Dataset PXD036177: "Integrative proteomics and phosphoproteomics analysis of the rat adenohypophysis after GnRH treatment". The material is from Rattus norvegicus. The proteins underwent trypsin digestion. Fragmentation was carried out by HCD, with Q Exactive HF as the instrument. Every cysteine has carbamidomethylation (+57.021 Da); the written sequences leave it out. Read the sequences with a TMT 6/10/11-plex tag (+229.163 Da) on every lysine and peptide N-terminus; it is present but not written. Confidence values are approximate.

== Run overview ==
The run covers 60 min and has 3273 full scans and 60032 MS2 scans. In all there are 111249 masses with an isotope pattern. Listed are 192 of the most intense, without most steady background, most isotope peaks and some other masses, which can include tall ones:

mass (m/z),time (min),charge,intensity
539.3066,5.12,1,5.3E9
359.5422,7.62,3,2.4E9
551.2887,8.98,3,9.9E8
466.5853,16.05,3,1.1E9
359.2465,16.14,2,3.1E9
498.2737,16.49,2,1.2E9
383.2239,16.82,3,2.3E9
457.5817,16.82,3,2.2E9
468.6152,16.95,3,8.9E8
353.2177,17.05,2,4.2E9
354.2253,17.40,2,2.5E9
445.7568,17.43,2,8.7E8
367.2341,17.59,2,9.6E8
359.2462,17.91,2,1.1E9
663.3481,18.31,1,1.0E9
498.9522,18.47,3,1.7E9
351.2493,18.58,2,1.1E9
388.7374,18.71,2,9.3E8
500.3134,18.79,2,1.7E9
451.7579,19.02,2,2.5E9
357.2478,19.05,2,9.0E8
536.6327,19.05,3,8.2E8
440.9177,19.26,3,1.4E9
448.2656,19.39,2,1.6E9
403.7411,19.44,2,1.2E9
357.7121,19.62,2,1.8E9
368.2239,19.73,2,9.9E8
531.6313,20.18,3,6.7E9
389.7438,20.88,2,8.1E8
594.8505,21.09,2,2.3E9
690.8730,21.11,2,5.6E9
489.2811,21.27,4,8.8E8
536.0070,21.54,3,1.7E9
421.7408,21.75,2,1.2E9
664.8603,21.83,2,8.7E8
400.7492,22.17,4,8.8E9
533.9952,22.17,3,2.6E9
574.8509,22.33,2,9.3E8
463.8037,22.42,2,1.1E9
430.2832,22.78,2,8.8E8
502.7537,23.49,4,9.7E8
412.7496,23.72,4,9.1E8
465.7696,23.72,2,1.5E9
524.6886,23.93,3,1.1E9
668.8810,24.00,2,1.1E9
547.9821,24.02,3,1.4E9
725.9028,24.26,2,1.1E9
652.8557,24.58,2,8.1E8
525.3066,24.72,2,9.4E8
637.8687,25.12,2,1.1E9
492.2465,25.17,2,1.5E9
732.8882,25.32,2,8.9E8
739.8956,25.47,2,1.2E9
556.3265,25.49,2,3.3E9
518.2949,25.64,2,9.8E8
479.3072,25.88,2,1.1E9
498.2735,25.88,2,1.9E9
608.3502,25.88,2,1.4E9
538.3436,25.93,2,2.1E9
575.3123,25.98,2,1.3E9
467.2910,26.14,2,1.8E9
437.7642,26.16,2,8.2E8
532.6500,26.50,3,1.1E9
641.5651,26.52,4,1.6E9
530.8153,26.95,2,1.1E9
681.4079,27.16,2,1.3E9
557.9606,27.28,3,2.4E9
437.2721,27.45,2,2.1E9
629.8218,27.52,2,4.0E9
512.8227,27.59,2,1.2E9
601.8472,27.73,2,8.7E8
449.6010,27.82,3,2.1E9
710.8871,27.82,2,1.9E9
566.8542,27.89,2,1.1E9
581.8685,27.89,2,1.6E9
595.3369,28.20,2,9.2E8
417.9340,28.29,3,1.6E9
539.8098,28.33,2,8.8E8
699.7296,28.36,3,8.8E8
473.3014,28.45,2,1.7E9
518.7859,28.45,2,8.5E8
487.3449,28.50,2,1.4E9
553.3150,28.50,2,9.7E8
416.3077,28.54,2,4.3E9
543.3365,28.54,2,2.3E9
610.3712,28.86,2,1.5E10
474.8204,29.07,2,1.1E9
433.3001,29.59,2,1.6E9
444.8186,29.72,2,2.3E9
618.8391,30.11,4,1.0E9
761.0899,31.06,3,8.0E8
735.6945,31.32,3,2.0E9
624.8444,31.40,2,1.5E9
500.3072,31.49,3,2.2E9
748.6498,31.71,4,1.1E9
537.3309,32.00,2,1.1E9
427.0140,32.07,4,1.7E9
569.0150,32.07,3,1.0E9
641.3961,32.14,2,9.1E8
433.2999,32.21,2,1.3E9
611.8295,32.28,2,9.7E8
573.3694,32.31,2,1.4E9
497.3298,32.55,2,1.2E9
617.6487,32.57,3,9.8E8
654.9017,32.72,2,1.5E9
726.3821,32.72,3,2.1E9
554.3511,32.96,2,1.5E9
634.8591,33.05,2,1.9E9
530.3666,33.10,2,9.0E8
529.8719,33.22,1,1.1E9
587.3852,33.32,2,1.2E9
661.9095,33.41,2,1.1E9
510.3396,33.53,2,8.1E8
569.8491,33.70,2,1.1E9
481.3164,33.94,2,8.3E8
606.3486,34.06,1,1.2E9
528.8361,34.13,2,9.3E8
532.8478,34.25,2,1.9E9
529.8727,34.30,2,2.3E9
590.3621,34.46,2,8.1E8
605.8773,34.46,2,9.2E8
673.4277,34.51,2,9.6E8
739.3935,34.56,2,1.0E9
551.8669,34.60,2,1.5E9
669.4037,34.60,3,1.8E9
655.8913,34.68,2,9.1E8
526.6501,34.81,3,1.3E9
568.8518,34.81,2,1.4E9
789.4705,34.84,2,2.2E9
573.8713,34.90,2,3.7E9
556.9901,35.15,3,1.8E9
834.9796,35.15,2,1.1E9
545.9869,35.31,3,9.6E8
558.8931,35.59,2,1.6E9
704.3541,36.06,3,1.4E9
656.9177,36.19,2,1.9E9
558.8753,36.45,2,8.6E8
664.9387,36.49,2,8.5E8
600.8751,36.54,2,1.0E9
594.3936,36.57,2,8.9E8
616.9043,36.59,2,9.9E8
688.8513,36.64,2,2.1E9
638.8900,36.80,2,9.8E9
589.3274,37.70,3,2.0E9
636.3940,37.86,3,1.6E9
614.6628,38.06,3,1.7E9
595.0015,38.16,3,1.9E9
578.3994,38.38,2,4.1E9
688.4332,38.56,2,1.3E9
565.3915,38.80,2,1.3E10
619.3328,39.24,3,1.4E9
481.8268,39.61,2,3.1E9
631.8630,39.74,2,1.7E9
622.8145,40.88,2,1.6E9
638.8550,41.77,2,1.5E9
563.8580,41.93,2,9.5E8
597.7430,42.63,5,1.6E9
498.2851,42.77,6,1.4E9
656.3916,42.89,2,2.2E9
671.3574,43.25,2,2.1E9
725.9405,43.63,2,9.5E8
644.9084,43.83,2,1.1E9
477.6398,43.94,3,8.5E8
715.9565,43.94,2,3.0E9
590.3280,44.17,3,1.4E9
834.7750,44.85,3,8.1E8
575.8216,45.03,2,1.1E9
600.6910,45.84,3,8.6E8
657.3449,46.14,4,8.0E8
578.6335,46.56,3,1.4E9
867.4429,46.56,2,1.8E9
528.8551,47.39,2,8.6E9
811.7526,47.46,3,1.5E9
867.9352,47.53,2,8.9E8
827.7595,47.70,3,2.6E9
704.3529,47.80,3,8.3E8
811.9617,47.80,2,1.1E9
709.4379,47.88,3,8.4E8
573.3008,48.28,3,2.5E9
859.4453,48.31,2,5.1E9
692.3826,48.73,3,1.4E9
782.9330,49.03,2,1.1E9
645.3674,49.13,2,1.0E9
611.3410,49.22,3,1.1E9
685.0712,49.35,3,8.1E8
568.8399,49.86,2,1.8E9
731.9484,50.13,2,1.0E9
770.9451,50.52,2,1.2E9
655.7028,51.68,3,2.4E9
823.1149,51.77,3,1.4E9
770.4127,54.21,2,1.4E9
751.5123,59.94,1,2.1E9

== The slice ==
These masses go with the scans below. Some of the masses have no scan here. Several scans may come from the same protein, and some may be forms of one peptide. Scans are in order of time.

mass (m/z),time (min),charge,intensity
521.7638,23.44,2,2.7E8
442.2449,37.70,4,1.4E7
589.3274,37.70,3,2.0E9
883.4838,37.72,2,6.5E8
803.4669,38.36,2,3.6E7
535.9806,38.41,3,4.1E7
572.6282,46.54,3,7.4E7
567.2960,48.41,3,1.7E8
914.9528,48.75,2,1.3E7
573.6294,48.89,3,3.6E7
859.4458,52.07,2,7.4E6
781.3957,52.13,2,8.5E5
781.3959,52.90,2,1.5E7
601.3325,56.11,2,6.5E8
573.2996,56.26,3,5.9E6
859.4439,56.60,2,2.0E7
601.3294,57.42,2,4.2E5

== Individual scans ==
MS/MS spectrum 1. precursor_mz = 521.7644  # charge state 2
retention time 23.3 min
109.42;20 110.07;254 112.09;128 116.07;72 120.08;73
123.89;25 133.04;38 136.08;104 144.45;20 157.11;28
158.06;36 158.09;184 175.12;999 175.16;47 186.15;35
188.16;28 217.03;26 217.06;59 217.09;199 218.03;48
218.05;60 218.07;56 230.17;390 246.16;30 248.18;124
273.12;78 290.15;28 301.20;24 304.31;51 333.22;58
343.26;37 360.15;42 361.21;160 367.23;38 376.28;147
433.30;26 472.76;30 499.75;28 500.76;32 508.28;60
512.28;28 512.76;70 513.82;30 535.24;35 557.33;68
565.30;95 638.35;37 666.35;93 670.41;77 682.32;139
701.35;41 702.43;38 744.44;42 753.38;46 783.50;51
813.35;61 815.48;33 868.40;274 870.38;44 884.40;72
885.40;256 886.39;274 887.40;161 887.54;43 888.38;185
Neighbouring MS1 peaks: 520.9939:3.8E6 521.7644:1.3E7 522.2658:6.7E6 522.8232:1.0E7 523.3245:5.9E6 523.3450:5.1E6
Putative peptide: MFGTSDR [confident]
Protein: Somatotropin (Gh1, P01244)
Assigned peaks:
ion	m/z
imm R-17	112.09
imm F	120.08
y1-18	157.11
y1-17	158.09
y1	175.12
intact tag	230.17
y2-17	273.12
y2	290.15
a1	333.22
y3-17	360.15
b1	361.21
b2	508.28
p-18^2	512.76
y5	535.24
b3	565.30
a4	638.35
b4	666.35
y6	682.32
b5	753.38
b6	868.40

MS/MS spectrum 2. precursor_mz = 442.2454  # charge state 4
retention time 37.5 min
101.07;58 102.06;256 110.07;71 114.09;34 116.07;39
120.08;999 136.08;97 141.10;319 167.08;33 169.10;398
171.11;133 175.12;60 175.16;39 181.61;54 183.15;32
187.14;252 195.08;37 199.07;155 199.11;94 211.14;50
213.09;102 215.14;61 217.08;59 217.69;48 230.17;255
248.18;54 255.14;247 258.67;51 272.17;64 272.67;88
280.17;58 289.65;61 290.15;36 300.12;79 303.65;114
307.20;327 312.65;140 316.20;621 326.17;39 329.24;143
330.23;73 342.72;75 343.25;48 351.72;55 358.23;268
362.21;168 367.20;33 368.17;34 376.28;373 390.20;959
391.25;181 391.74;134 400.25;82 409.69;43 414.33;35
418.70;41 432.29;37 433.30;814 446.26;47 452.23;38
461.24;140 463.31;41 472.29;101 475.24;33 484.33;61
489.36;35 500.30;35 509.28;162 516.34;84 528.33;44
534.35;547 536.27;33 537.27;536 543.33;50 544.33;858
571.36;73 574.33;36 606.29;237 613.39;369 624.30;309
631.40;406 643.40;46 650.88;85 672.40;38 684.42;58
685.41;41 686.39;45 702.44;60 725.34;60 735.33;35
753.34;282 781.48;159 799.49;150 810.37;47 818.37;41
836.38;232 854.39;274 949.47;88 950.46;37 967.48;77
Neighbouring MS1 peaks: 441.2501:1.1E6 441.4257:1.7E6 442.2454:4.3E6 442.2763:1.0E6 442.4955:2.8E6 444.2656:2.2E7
Putative peptide: CFSETIPAPTGK [confident]
Protein: Somatotropin (Gh1, P01244)
Assigned peaks:
ion	m/z
imm E	102.06
imm F	120.08
int. PA-28	141.10
int. PA	169.10
int. PT-28	171.11
int. IP-28	183.15
int. TI-28	187.14
int. SE-18	199.07
int. PT	199.11
int. IP	211.14
int. TI	215.14
int. SE	217.08
intact tag	230.17
y3-18^2	258.67
y4-18^2	307.20
y4^2	316.20
y5-18^2	342.72
y5^2	351.72
a1	362.21
int. PAPT	367.20
y1	376.28
b1	390.20
y6^2	400.25
y2	433.30
a2	509.28
y3-18	516.34
y3	534.35
b2	537.27
b3-18	606.29
y4-18	613.39
b3	624.30
y4	631.40
y5-18	684.42
y5-17	685.41
y5	702.44
b4	753.34
y6-18	781.48
y6	799.49
b5-18	836.38
b5	854.39
b6-18	949.47
b6	967.48

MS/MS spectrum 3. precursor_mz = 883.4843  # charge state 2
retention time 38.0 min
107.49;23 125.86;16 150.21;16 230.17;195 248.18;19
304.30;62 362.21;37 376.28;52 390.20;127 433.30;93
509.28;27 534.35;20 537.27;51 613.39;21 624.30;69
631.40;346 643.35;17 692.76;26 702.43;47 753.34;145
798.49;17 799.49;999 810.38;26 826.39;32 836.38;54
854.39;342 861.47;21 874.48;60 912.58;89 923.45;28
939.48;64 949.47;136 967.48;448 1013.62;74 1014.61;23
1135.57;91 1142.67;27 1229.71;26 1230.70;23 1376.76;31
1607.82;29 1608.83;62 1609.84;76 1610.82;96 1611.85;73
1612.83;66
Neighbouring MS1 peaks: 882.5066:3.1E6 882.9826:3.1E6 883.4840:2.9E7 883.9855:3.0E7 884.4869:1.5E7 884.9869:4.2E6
Same neutral mass as scan 2, in a different charge state and at about the same time. Shared peaks include scan 2's b4, b5, b6, y1, y2, y4, y5 and y6.
Putative peptide: CFSETIPAPTGK [confident]
Protein: Somatotropin (Gh1, P01244)
Assigned peaks:
ion	m/z
intact tag	230.17
a1	362.21
y1	376.28
b1	390.20
y2	433.30
a2	509.28
b2	537.27
y4-18	613.39
b3	624.30
y4	631.40
y5	702.43
b4	753.34
y6	799.49
a5	826.39
b5-18	836.38
b5	854.39
p-18^2	874.48
y7	912.58
a6	939.48
b6-18	949.47
b6	967.48
y8	1013.62
b8	1135.57
y9	1142.67
y10	1229.71
y11	1376.76

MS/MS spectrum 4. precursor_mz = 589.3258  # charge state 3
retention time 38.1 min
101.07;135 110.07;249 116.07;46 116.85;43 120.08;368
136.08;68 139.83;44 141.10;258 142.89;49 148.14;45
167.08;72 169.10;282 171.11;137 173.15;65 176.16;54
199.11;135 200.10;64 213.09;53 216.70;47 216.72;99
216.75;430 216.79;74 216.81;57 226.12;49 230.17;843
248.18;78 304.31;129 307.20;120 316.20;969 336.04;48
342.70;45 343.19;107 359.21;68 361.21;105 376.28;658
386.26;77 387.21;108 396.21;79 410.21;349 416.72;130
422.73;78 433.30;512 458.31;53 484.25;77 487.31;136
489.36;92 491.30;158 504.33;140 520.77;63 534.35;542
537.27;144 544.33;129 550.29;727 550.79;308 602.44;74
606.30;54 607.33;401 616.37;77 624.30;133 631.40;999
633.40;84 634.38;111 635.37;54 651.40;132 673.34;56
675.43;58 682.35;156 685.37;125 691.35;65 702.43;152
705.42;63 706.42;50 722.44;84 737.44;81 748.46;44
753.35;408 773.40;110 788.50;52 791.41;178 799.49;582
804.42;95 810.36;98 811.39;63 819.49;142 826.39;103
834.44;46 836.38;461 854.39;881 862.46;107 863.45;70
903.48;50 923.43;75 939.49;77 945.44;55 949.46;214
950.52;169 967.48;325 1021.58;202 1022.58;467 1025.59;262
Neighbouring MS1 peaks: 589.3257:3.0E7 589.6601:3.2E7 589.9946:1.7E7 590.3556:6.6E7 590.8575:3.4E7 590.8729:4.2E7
The same neutral mass as scan 3, in a different charge state and at about the same time. Shared peaks include scan 3's b4, b5, b6, y1, y2, y4, y5 and y6.
Putative peptide: CFSETIPAPTGK [confident]
Protein: Somatotropin (Gh1, P01244)
Assigned peaks:
ion	m/z
imm F	120.08
int. PA-28	141.10
int. PA	169.10
int. PT-28	171.11
int. PT	199.11
intact tag	230.17
y4-18^2	307.20
y4^2	316.20
y1	376.28
y2	433.30
y3	534.35
b2	537.27
b3-18	606.30
b3	624.30
y4	631.40
y5	702.43
b4	753.35
y6	799.49
b5-18	836.38
b5	854.39
a6	939.49
b6-18	949.46
b6	967.48

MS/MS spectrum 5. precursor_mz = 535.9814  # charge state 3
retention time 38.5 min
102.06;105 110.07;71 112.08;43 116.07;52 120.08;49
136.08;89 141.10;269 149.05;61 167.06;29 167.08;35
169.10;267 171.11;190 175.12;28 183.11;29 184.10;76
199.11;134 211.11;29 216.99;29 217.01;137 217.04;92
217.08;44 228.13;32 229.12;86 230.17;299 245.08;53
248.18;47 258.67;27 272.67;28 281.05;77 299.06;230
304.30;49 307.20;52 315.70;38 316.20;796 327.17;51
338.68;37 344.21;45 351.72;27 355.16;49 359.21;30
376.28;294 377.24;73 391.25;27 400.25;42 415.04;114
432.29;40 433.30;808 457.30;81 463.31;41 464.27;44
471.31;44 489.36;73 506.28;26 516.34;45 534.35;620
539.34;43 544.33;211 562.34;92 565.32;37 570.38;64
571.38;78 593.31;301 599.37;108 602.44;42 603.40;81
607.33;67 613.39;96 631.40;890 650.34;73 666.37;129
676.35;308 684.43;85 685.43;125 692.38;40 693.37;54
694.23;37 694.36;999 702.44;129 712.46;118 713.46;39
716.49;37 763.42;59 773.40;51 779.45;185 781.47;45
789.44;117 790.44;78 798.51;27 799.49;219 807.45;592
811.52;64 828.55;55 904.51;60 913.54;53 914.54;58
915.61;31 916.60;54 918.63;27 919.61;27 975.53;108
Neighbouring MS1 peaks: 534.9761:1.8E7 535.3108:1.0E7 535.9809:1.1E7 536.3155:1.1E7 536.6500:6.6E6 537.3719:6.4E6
Compared with scan 2, this peptide measures about 160.03 Da lighter. Recurring here: that scan's y2, y3, y4, y4^2, y5, y5^2, y6 and y6^2. Moved by the same mass: scan 2's b2 to 377.24 (b1 here), b3 to 464.27 (b2 here), b4 to 593.31 (b3 here), b5 to 694.36 (b4 here), b6 to 807.45 (b5 here).
Putative peptide: FSETIPAPTGK [confident]
Protein: Somatotropin (Gh1, P01244)
Assigned peaks:
ion	m/z
imm E	102.06
imm F	120.08
int. PA-28	141.10
int. PA	169.10
int. PT-28	171.11
int. PT	199.11
intact tag	230.17
y3-18^2	258.67
y4-18^2	307.20
y4^2	316.20
int. APTG	327.17
y5^2	351.72
y1	376.28
b1	377.24
y6-18^2	391.25
y6^2	400.25
y2	433.30
b2	464.27
y3-18	516.34
y3	534.35
a3	565.32
b3	593.31
y4-18	613.39
y4	631.40
a4	666.37
b4-18	676.35
y5-18	684.43
b4	694.36
y5	702.44
a5	779.45
y6-18	781.47
b5-18	789.44
y6	799.49
b5	807.45
b6	904.51
b7	975.53

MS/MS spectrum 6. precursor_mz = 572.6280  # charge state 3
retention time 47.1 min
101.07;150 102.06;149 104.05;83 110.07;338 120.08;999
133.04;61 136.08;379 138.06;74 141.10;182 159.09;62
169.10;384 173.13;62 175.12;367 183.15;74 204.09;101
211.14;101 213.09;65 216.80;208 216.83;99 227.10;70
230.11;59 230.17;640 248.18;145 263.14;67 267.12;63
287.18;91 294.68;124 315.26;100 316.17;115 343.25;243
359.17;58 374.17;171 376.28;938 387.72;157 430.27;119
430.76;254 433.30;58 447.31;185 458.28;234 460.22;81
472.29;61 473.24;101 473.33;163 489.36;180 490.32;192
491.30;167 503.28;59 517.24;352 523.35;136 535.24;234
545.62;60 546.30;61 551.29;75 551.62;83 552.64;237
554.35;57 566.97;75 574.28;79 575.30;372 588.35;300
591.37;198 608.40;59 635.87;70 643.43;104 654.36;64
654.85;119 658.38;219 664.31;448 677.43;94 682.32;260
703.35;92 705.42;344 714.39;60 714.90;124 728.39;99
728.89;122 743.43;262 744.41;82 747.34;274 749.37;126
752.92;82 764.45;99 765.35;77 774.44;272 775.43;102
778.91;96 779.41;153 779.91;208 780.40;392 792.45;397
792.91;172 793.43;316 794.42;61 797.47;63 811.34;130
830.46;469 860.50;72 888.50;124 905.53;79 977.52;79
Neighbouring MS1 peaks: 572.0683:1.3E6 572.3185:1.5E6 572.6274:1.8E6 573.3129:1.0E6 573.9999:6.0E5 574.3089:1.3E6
Putative peptide: IFTNSLM(ox)FGTS(-h2o)DR [possible]; else IFTNSLM(ox)FGTSD(-h2o)R [unlikely]; else IFTNSLM(ox)FGT(-h2o)SDR [unlikely]
Protein: Somatotropin (Gh1, P01244)
Assigned peaks (best match):
ion	m/z
imm M	104.05
imm F	120.08
y1	175.12
intact tag	230.17
a1	315.26
b1	343.25
y3	359.17
y4	460.22
b2	490.32
y5	517.24
b3	591.37
y6	664.31
b4	705.42
y7-64	747.34
a5	764.45
b5-18	774.44
b5-17	775.43
b5	792.45
y7	811.34
b6-17	888.50
b6	905.53

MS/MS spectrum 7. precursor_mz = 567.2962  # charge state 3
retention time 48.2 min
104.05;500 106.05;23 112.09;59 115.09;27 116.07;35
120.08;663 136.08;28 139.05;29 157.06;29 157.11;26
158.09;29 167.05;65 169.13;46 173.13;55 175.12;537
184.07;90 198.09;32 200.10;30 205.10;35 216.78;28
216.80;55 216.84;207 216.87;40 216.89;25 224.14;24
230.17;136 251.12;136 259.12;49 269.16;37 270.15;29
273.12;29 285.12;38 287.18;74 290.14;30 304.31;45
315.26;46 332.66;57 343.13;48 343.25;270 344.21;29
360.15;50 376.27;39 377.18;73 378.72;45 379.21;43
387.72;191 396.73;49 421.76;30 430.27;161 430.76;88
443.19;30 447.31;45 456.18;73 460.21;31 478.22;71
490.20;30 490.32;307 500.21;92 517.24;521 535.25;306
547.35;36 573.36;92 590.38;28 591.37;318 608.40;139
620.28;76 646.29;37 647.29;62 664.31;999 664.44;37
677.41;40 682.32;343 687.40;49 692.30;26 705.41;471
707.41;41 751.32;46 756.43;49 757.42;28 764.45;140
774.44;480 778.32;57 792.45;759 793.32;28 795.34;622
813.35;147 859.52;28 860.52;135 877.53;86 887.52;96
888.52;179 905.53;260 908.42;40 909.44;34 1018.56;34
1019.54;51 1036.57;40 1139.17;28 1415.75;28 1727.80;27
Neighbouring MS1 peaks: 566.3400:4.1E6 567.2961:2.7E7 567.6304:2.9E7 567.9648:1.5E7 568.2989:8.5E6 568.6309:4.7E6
Putative peptide: unassigned

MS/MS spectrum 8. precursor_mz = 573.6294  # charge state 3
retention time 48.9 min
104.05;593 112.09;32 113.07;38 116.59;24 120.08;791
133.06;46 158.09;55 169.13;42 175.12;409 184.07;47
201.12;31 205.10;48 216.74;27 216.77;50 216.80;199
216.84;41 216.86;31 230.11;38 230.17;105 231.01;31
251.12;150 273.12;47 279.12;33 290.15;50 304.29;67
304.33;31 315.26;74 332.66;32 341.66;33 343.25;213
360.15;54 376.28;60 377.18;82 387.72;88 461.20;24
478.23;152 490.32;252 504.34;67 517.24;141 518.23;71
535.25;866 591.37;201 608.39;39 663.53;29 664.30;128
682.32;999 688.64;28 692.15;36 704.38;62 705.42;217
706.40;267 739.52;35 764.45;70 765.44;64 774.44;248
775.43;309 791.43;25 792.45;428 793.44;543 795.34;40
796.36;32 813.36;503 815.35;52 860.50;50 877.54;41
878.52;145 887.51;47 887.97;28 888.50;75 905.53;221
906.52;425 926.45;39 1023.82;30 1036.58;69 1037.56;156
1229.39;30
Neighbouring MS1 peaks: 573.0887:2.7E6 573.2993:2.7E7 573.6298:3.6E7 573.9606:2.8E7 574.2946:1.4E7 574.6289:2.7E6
Putative peptide: IFTNSLMFGTSDR via the M+1 peak [possible]; else IFTN(deam)SLMFGTSDR [unlikely]
Protein: Somatotropin (Gh1, P01244)
Assigned peaks (best match):
ion	m/z
imm M	104.05
imm R-17	112.09
imm F	120.08
y1-17	158.09
y1	175.12
int. SL	201.12
int. FG	205.10
intact tag	230.17
int. MF-28	251.12
y2-17	273.12
int. MF	279.12
y2	290.15
a1	315.26
y6-18^2	332.66
y6^2	341.66
b1	343.25
y3-17	360.15
y3	377.18
y4-17	461.20
y4	478.23
b2	490.32
y5-18	517.24
y5	535.25
b3	591.37
y6-18	664.30
y6	682.32
b4	705.42
a5	764.45
b5-18	774.44
b5-17	775.43
b5	792.45
y7	813.36
a6	877.54
b6-17	888.50
b6	905.53
y8	926.45
b7	1036.58

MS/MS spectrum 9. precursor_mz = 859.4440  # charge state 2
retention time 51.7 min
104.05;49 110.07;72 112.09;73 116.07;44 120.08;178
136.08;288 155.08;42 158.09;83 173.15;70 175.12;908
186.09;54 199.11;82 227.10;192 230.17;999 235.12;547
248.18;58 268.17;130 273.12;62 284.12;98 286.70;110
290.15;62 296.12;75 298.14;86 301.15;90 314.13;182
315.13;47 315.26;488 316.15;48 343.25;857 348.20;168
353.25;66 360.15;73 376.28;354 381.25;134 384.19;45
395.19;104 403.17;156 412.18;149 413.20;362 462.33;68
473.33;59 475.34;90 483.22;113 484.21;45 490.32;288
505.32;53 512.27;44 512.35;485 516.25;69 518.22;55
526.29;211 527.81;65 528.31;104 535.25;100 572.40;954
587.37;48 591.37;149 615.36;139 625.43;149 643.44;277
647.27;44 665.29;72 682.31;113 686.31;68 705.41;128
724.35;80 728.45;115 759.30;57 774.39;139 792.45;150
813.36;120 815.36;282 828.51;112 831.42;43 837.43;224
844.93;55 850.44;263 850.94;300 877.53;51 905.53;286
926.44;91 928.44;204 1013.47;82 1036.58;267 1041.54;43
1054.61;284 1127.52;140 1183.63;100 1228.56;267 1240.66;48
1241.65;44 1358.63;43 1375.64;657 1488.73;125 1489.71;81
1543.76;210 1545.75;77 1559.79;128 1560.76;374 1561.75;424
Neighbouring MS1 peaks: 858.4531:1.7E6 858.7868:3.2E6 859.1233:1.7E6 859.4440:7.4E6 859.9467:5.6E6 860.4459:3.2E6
Compared with scan 1, the neutral mass is about 675.36 Da heavier. Recurring here: scan 1's y1, y2, y5 and y6. Shifted by that mass: that scan's b1 to 1036.58 (b7 here), b2 to 1183.63 (b8 here), b3 to 1240.66 (b9 here), b6 to 1543.76 (b12 here).
Putative peptide: IFTNSLMFGTSDR [confident]
Protein: Somatotropin (Gh1, P01244)
Assigned peaks:
ion	m/z
imm M	104.05
imm R-17	112.09
imm F	120.08
y1-17	158.09
y1	175.12
intact tag	230.17
y2-17	273.12
y2	290.15
a1	315.26
b1	343.25
y3-17	360.15
a2	462.33
b2	490.32
y5-17	518.22
y5	535.25
b3	591.37
y6-17	665.29
y6	682.31
b4	705.41
b5	792.45
y7	813.36
p-18^2	850.44
p-17^2	850.94
a6	877.53
b6	905.53
y8	926.44
y9	1013.47
b7	1036.58
y10	1127.52
b8	1183.63
y11	1228.56
b9	1240.66
y12	1375.64
b12	1543.76

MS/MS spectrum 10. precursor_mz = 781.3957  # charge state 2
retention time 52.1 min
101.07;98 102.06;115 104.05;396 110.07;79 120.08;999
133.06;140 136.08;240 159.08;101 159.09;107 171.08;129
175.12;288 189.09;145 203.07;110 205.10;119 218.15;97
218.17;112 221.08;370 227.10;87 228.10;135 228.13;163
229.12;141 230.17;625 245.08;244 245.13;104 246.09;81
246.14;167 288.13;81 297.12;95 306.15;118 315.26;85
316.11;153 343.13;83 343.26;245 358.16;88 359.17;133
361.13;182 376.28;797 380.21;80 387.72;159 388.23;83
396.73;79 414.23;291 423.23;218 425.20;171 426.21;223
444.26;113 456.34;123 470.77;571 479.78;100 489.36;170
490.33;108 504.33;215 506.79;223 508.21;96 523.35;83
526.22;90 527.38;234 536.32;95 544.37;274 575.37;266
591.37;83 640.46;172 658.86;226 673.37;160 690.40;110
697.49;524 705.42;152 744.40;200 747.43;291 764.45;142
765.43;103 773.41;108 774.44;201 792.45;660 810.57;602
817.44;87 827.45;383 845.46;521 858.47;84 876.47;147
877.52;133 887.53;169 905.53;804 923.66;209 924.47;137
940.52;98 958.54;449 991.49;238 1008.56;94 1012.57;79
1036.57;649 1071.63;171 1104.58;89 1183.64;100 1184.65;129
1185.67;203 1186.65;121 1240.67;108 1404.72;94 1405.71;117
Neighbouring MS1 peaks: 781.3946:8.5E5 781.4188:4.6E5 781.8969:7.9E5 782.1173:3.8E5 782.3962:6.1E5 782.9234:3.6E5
Compared with scan 9, the neutral mass is about 156.10 Da lighter. Recurring here: scan 9's b2, b3, b4, b5, b6, b7, b8 and b9. Shifted by that mass: scan 9's y6 to 526.22 (y5 here).
Putative peptide: IFTNSLMFGTSD [confident]
Protein: Somatotropin (Gh1, P01244)
Assigned peaks:
ion	m/z
imm M	104.05
imm F	120.08
y2-18	203.07
y2	221.08
intact tag	230.17
int. FGT-18	288.13
int. FGT	306.15
a1	315.26
b1	343.26
y4-18	361.13
b2	490.33
y5-18	508.21
y5	526.22
b3	591.37
b4	705.42
b5-18	774.44
b5	792.45
b6-18	887.53
b6	905.53
b7	1036.57
b8	1183.64
b8+i	1184.65
b9	1240.67

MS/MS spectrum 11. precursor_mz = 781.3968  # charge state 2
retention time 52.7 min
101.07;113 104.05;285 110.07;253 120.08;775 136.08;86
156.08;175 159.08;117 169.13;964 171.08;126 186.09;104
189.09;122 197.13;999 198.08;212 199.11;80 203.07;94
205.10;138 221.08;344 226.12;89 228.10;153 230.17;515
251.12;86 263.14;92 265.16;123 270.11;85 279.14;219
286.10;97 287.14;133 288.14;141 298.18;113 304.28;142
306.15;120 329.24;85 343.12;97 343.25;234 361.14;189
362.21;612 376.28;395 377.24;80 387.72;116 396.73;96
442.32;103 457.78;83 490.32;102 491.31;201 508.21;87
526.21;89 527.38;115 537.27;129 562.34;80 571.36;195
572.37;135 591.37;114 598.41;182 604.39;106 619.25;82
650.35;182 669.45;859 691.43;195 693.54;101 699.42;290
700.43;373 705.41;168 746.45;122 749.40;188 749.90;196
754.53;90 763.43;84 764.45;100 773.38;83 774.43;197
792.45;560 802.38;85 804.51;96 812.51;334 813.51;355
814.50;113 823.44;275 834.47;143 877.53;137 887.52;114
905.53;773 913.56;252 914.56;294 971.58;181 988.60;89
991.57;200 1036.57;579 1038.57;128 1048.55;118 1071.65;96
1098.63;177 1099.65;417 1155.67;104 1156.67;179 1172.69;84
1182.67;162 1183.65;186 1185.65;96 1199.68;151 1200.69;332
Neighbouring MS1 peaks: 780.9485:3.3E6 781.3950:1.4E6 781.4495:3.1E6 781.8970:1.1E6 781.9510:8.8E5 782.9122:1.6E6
The same precursor as scan 10. Recurring here: that scan's b2, b3, b4, b5, b6, b7, y2 and y5.
Putative peptide: IFTNSLMFGTSD [confident]
Protein: Somatotropin (Gh1, P01244)
Assigned peaks:
ion	m/z
imm M	104.05
imm F	120.08
y2-18	203.07
y2	221.08
intact tag	230.17
int. FGT-18	288.14
int. FGT	306.15
b1	343.25
y4-18	361.14
b2	490.32
y5-18	508.21
y5	526.21
b3	591.37
b4	705.41
a5	764.45
b5-18	774.43
b5	792.45
a6	877.53
b6-18	887.52
b6	905.53
b7	1036.57

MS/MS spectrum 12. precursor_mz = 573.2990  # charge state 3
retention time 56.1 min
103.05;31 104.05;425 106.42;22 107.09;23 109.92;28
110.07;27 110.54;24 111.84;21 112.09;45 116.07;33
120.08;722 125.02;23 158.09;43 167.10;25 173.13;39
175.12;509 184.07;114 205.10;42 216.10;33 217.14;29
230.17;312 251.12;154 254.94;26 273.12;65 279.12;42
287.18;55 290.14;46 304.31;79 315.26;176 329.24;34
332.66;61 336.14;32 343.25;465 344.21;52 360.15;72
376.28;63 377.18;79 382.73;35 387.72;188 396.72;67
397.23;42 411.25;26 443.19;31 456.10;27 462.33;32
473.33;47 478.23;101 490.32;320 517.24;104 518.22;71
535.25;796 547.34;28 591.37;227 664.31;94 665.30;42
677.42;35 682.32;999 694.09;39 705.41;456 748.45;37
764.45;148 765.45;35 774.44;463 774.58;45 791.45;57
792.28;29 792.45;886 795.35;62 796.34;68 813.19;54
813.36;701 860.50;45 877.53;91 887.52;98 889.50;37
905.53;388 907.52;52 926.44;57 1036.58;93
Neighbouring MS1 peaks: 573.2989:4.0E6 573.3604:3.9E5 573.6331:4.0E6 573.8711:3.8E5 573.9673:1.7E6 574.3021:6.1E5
Same neutral mass as scan 9, at another charge, but 4 min later. Shared peaks include scan 9's b6, b7, y1, y2, y5, y6, y7 and y8.
Putative peptide: IFTNSLMFGTSDR [confident]
Protein: Somatotropin (Gh1, P01244)
Assigned peaks:
ion	m/z
imm M	104.05
imm R-17	112.09
imm F	120.08
y1-17	158.09
y1	175.12
int. FG	205.10
int. TN	216.10
intact tag	230.17
int. MF-28	251.12
y2-17	273.12
int. MF	279.12
y2	290.14
a1	315.26
y6-18^2	332.66
b1	343.25
y3-17	360.15
y3	377.18
a2	462.33
y4	478.23
b2	490.32
y5-18	517.24
y5-17	518.22
y5	535.25
b3	591.37
y6-18	664.31
a4	677.42
y6	682.32
b4	705.41
a5	764.45
b5-18	774.44
b5	792.45
y7-18	795.35
y7	813.36
a6	877.53
b6-18	887.52
b6	905.53
y8	926.44
b7	1036.58

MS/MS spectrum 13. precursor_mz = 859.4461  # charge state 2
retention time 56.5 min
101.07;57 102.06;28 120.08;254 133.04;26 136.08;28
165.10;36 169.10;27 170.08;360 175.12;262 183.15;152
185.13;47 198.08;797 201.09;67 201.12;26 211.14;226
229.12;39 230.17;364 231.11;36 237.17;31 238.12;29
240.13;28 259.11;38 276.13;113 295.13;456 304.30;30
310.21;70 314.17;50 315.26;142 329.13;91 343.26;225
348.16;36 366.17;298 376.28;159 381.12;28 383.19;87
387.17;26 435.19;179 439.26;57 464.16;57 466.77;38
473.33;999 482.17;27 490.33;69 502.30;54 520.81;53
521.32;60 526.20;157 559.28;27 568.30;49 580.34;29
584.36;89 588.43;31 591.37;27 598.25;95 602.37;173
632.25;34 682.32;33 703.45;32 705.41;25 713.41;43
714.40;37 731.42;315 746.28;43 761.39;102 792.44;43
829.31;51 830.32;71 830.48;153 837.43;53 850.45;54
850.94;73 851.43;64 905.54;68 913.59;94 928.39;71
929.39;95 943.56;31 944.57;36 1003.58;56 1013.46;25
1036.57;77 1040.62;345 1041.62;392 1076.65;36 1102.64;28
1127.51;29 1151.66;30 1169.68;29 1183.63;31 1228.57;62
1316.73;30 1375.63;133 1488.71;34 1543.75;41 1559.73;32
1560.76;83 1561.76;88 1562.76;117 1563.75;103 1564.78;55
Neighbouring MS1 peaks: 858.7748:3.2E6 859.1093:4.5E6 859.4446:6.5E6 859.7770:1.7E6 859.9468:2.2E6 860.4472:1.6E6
Same neutral mass as scan 12, at another charge and at about the same time. Shared peaks include scan 12's b2, b3, b4, b5, b6, b7, y1 and y6.
Putative peptide: IFTNSLMFGTSDR [confident]
Protein: Somatotropin (Gh1, P01244)
Assigned peaks:
ion	m/z
imm F	120.08
y1	175.12
intact tag	230.17
a1	315.26
b1	343.26
b2	490.33
b3	591.37
y6	682.32
b4	705.41
b5	792.44
p-18^2	850.45
p-17^2	850.94
b6	905.54
y9	1013.46
b7	1036.57
y10	1127.51
b8	1183.63
y11	1228.57
y12	1375.63
b12	1543.75

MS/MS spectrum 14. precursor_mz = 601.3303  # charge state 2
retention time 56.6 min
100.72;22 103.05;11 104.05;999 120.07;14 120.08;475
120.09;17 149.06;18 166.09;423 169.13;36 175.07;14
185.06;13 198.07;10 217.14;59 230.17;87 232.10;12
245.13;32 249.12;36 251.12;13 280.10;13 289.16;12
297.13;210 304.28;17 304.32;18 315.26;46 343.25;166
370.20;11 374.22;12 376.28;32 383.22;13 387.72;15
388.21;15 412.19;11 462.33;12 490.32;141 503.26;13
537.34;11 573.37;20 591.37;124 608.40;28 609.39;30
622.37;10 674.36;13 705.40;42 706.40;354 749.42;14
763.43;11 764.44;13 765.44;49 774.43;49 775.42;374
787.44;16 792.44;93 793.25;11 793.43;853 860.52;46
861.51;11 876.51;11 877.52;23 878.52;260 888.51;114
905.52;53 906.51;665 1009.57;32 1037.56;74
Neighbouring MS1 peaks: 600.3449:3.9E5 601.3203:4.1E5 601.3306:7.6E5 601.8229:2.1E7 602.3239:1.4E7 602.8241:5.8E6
Against scan 10, this peptide measures about 360.13 Da lighter. The peaks in common include scan 10's b1, b2, b3 and b5. Shifted by that mass: scan 10's y5 to 166.09 (y1 here).
Putative peptide: IFTNSLMF [confident]
Protein: Somatotropin (Gh1, P01244)
Assigned peaks:
ion	m/z
imm M	104.05
imm F	120.08
y1	166.09
int. LM-28	217.14
intact tag	230.17
int. LM	245.13
int. FT	249.12
y2	297.13
a1	315.26
b1	343.25
a2	462.33
b2	490.32
b3-18	573.37
b3	591.37
b5-18	774.43
b5-17	775.42
b5	792.44
b6-17	888.51

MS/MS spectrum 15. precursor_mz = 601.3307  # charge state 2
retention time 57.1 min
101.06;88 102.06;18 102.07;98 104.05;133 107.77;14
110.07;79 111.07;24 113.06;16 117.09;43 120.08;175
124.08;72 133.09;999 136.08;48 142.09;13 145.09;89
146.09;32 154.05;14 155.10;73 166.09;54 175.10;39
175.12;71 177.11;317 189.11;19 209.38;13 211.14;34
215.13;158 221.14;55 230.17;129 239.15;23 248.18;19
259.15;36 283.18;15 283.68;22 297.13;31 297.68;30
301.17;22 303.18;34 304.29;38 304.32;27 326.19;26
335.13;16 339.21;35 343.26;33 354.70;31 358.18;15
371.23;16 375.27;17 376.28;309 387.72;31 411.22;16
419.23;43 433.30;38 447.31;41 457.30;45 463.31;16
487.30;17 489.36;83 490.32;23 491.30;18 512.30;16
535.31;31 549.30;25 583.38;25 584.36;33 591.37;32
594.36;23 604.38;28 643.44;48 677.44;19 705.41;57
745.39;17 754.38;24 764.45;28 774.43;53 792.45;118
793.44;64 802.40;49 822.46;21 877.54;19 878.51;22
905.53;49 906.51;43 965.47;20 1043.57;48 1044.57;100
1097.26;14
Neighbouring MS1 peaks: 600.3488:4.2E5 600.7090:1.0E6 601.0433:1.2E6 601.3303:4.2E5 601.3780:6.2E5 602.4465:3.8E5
The same precursor as scan 14. Shared peaks include scan 14's b1, b2, b3, b5, y1 and y2.
Putative peptide: IFTNSLMF [probable]
Protein: Somatotropin (Gh1, P01244)
Assigned peaks:
ion	m/z
imm M	104.05
imm F	120.08
y1	166.09
intact tag	230.17
y2	297.13
b1	343.26
b2	490.32
b3	591.37
b4	705.41
b5-18	774.43
b5	792.45
a6	877.54
b6	905.53

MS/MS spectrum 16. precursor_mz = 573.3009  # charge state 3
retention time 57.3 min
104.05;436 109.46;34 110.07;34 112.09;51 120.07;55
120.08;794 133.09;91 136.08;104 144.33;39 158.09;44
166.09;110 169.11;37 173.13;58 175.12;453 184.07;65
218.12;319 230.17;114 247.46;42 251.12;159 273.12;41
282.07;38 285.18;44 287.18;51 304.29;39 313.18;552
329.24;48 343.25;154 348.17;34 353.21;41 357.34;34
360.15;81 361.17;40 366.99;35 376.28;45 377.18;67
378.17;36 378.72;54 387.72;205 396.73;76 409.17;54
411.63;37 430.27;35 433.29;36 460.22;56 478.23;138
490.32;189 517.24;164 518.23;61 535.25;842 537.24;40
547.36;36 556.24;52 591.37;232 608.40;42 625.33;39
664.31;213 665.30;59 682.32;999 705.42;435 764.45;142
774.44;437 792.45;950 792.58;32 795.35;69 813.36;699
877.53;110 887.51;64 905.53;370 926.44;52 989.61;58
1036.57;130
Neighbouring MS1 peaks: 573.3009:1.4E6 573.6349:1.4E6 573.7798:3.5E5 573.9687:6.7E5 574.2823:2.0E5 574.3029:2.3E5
The same neutral mass as scan 13, at another charge. Shared peaks include scan 13's b2, b3, b4, b5, b6, b7, y1 and y6.
Putative peptide: IFTNSLMFGTSDR [confident]
Protein: Somatotropin (Gh1, P01244)
Assigned peaks:
ion	m/z
imm M	104.05
imm R-17	112.09
imm F	120.08
y1-17	158.09
y1	175.12
intact tag	230.17
y2-17	273.12
b1	343.25
y3-17	360.15
y3	377.18
y4	478.23
b2	490.32
y5-18	517.24
y5-17	518.23
y5	535.25
b3	591.37
y6-18	664.31
y6	682.32
b4	705.42
a5	764.45
b5-18	774.44
b5	792.45
y7-18	795.35
y7	813.36
a6	877.53
b6	905.53
y8	926.44
b7	1036.57

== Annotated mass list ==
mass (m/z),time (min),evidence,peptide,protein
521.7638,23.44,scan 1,MFGTSDR,Gh1
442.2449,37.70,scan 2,CFSETIPAPTGK,Gh1
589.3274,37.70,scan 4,CFSETIPAPTGK,Gh1
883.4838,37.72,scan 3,CFSETIPAPTGK,Gh1
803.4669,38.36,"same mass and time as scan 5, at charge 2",FSETIPAPTGK,Gh1
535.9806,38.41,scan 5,FSETIPAPTGK,Gh1
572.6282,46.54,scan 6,IFTNSLM(ox)FGTS(-h2o)DR (site uncertain),Gh1
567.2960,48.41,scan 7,unknown,-
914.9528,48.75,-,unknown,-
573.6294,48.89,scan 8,IFTNSLMFGTSDR via the M+1 peak (uncertain),Gh1
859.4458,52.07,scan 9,IFTNSLMFGTSDR,Gh1
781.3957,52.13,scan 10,IFTNSLMFGTSD,Gh1
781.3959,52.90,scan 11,IFTNSLMFGTSD,Gh1
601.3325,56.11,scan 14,IFTNSLMF,Gh1
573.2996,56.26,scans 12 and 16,IFTNSLMFGTSDR,Gh1
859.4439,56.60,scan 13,IFTNSLMFGTSDR,Gh1
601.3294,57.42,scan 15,IFTNSLMF,Gh1

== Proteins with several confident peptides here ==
- Scans 1, 2, 3, 4, 5, 6, 8, 9, 10, 11, 12, 13, 14, 15 and 16: 6 peptides of Somatotropin (Gh1, P01244). These scans cover residues 78-89 and 121-133 of its 216 residues.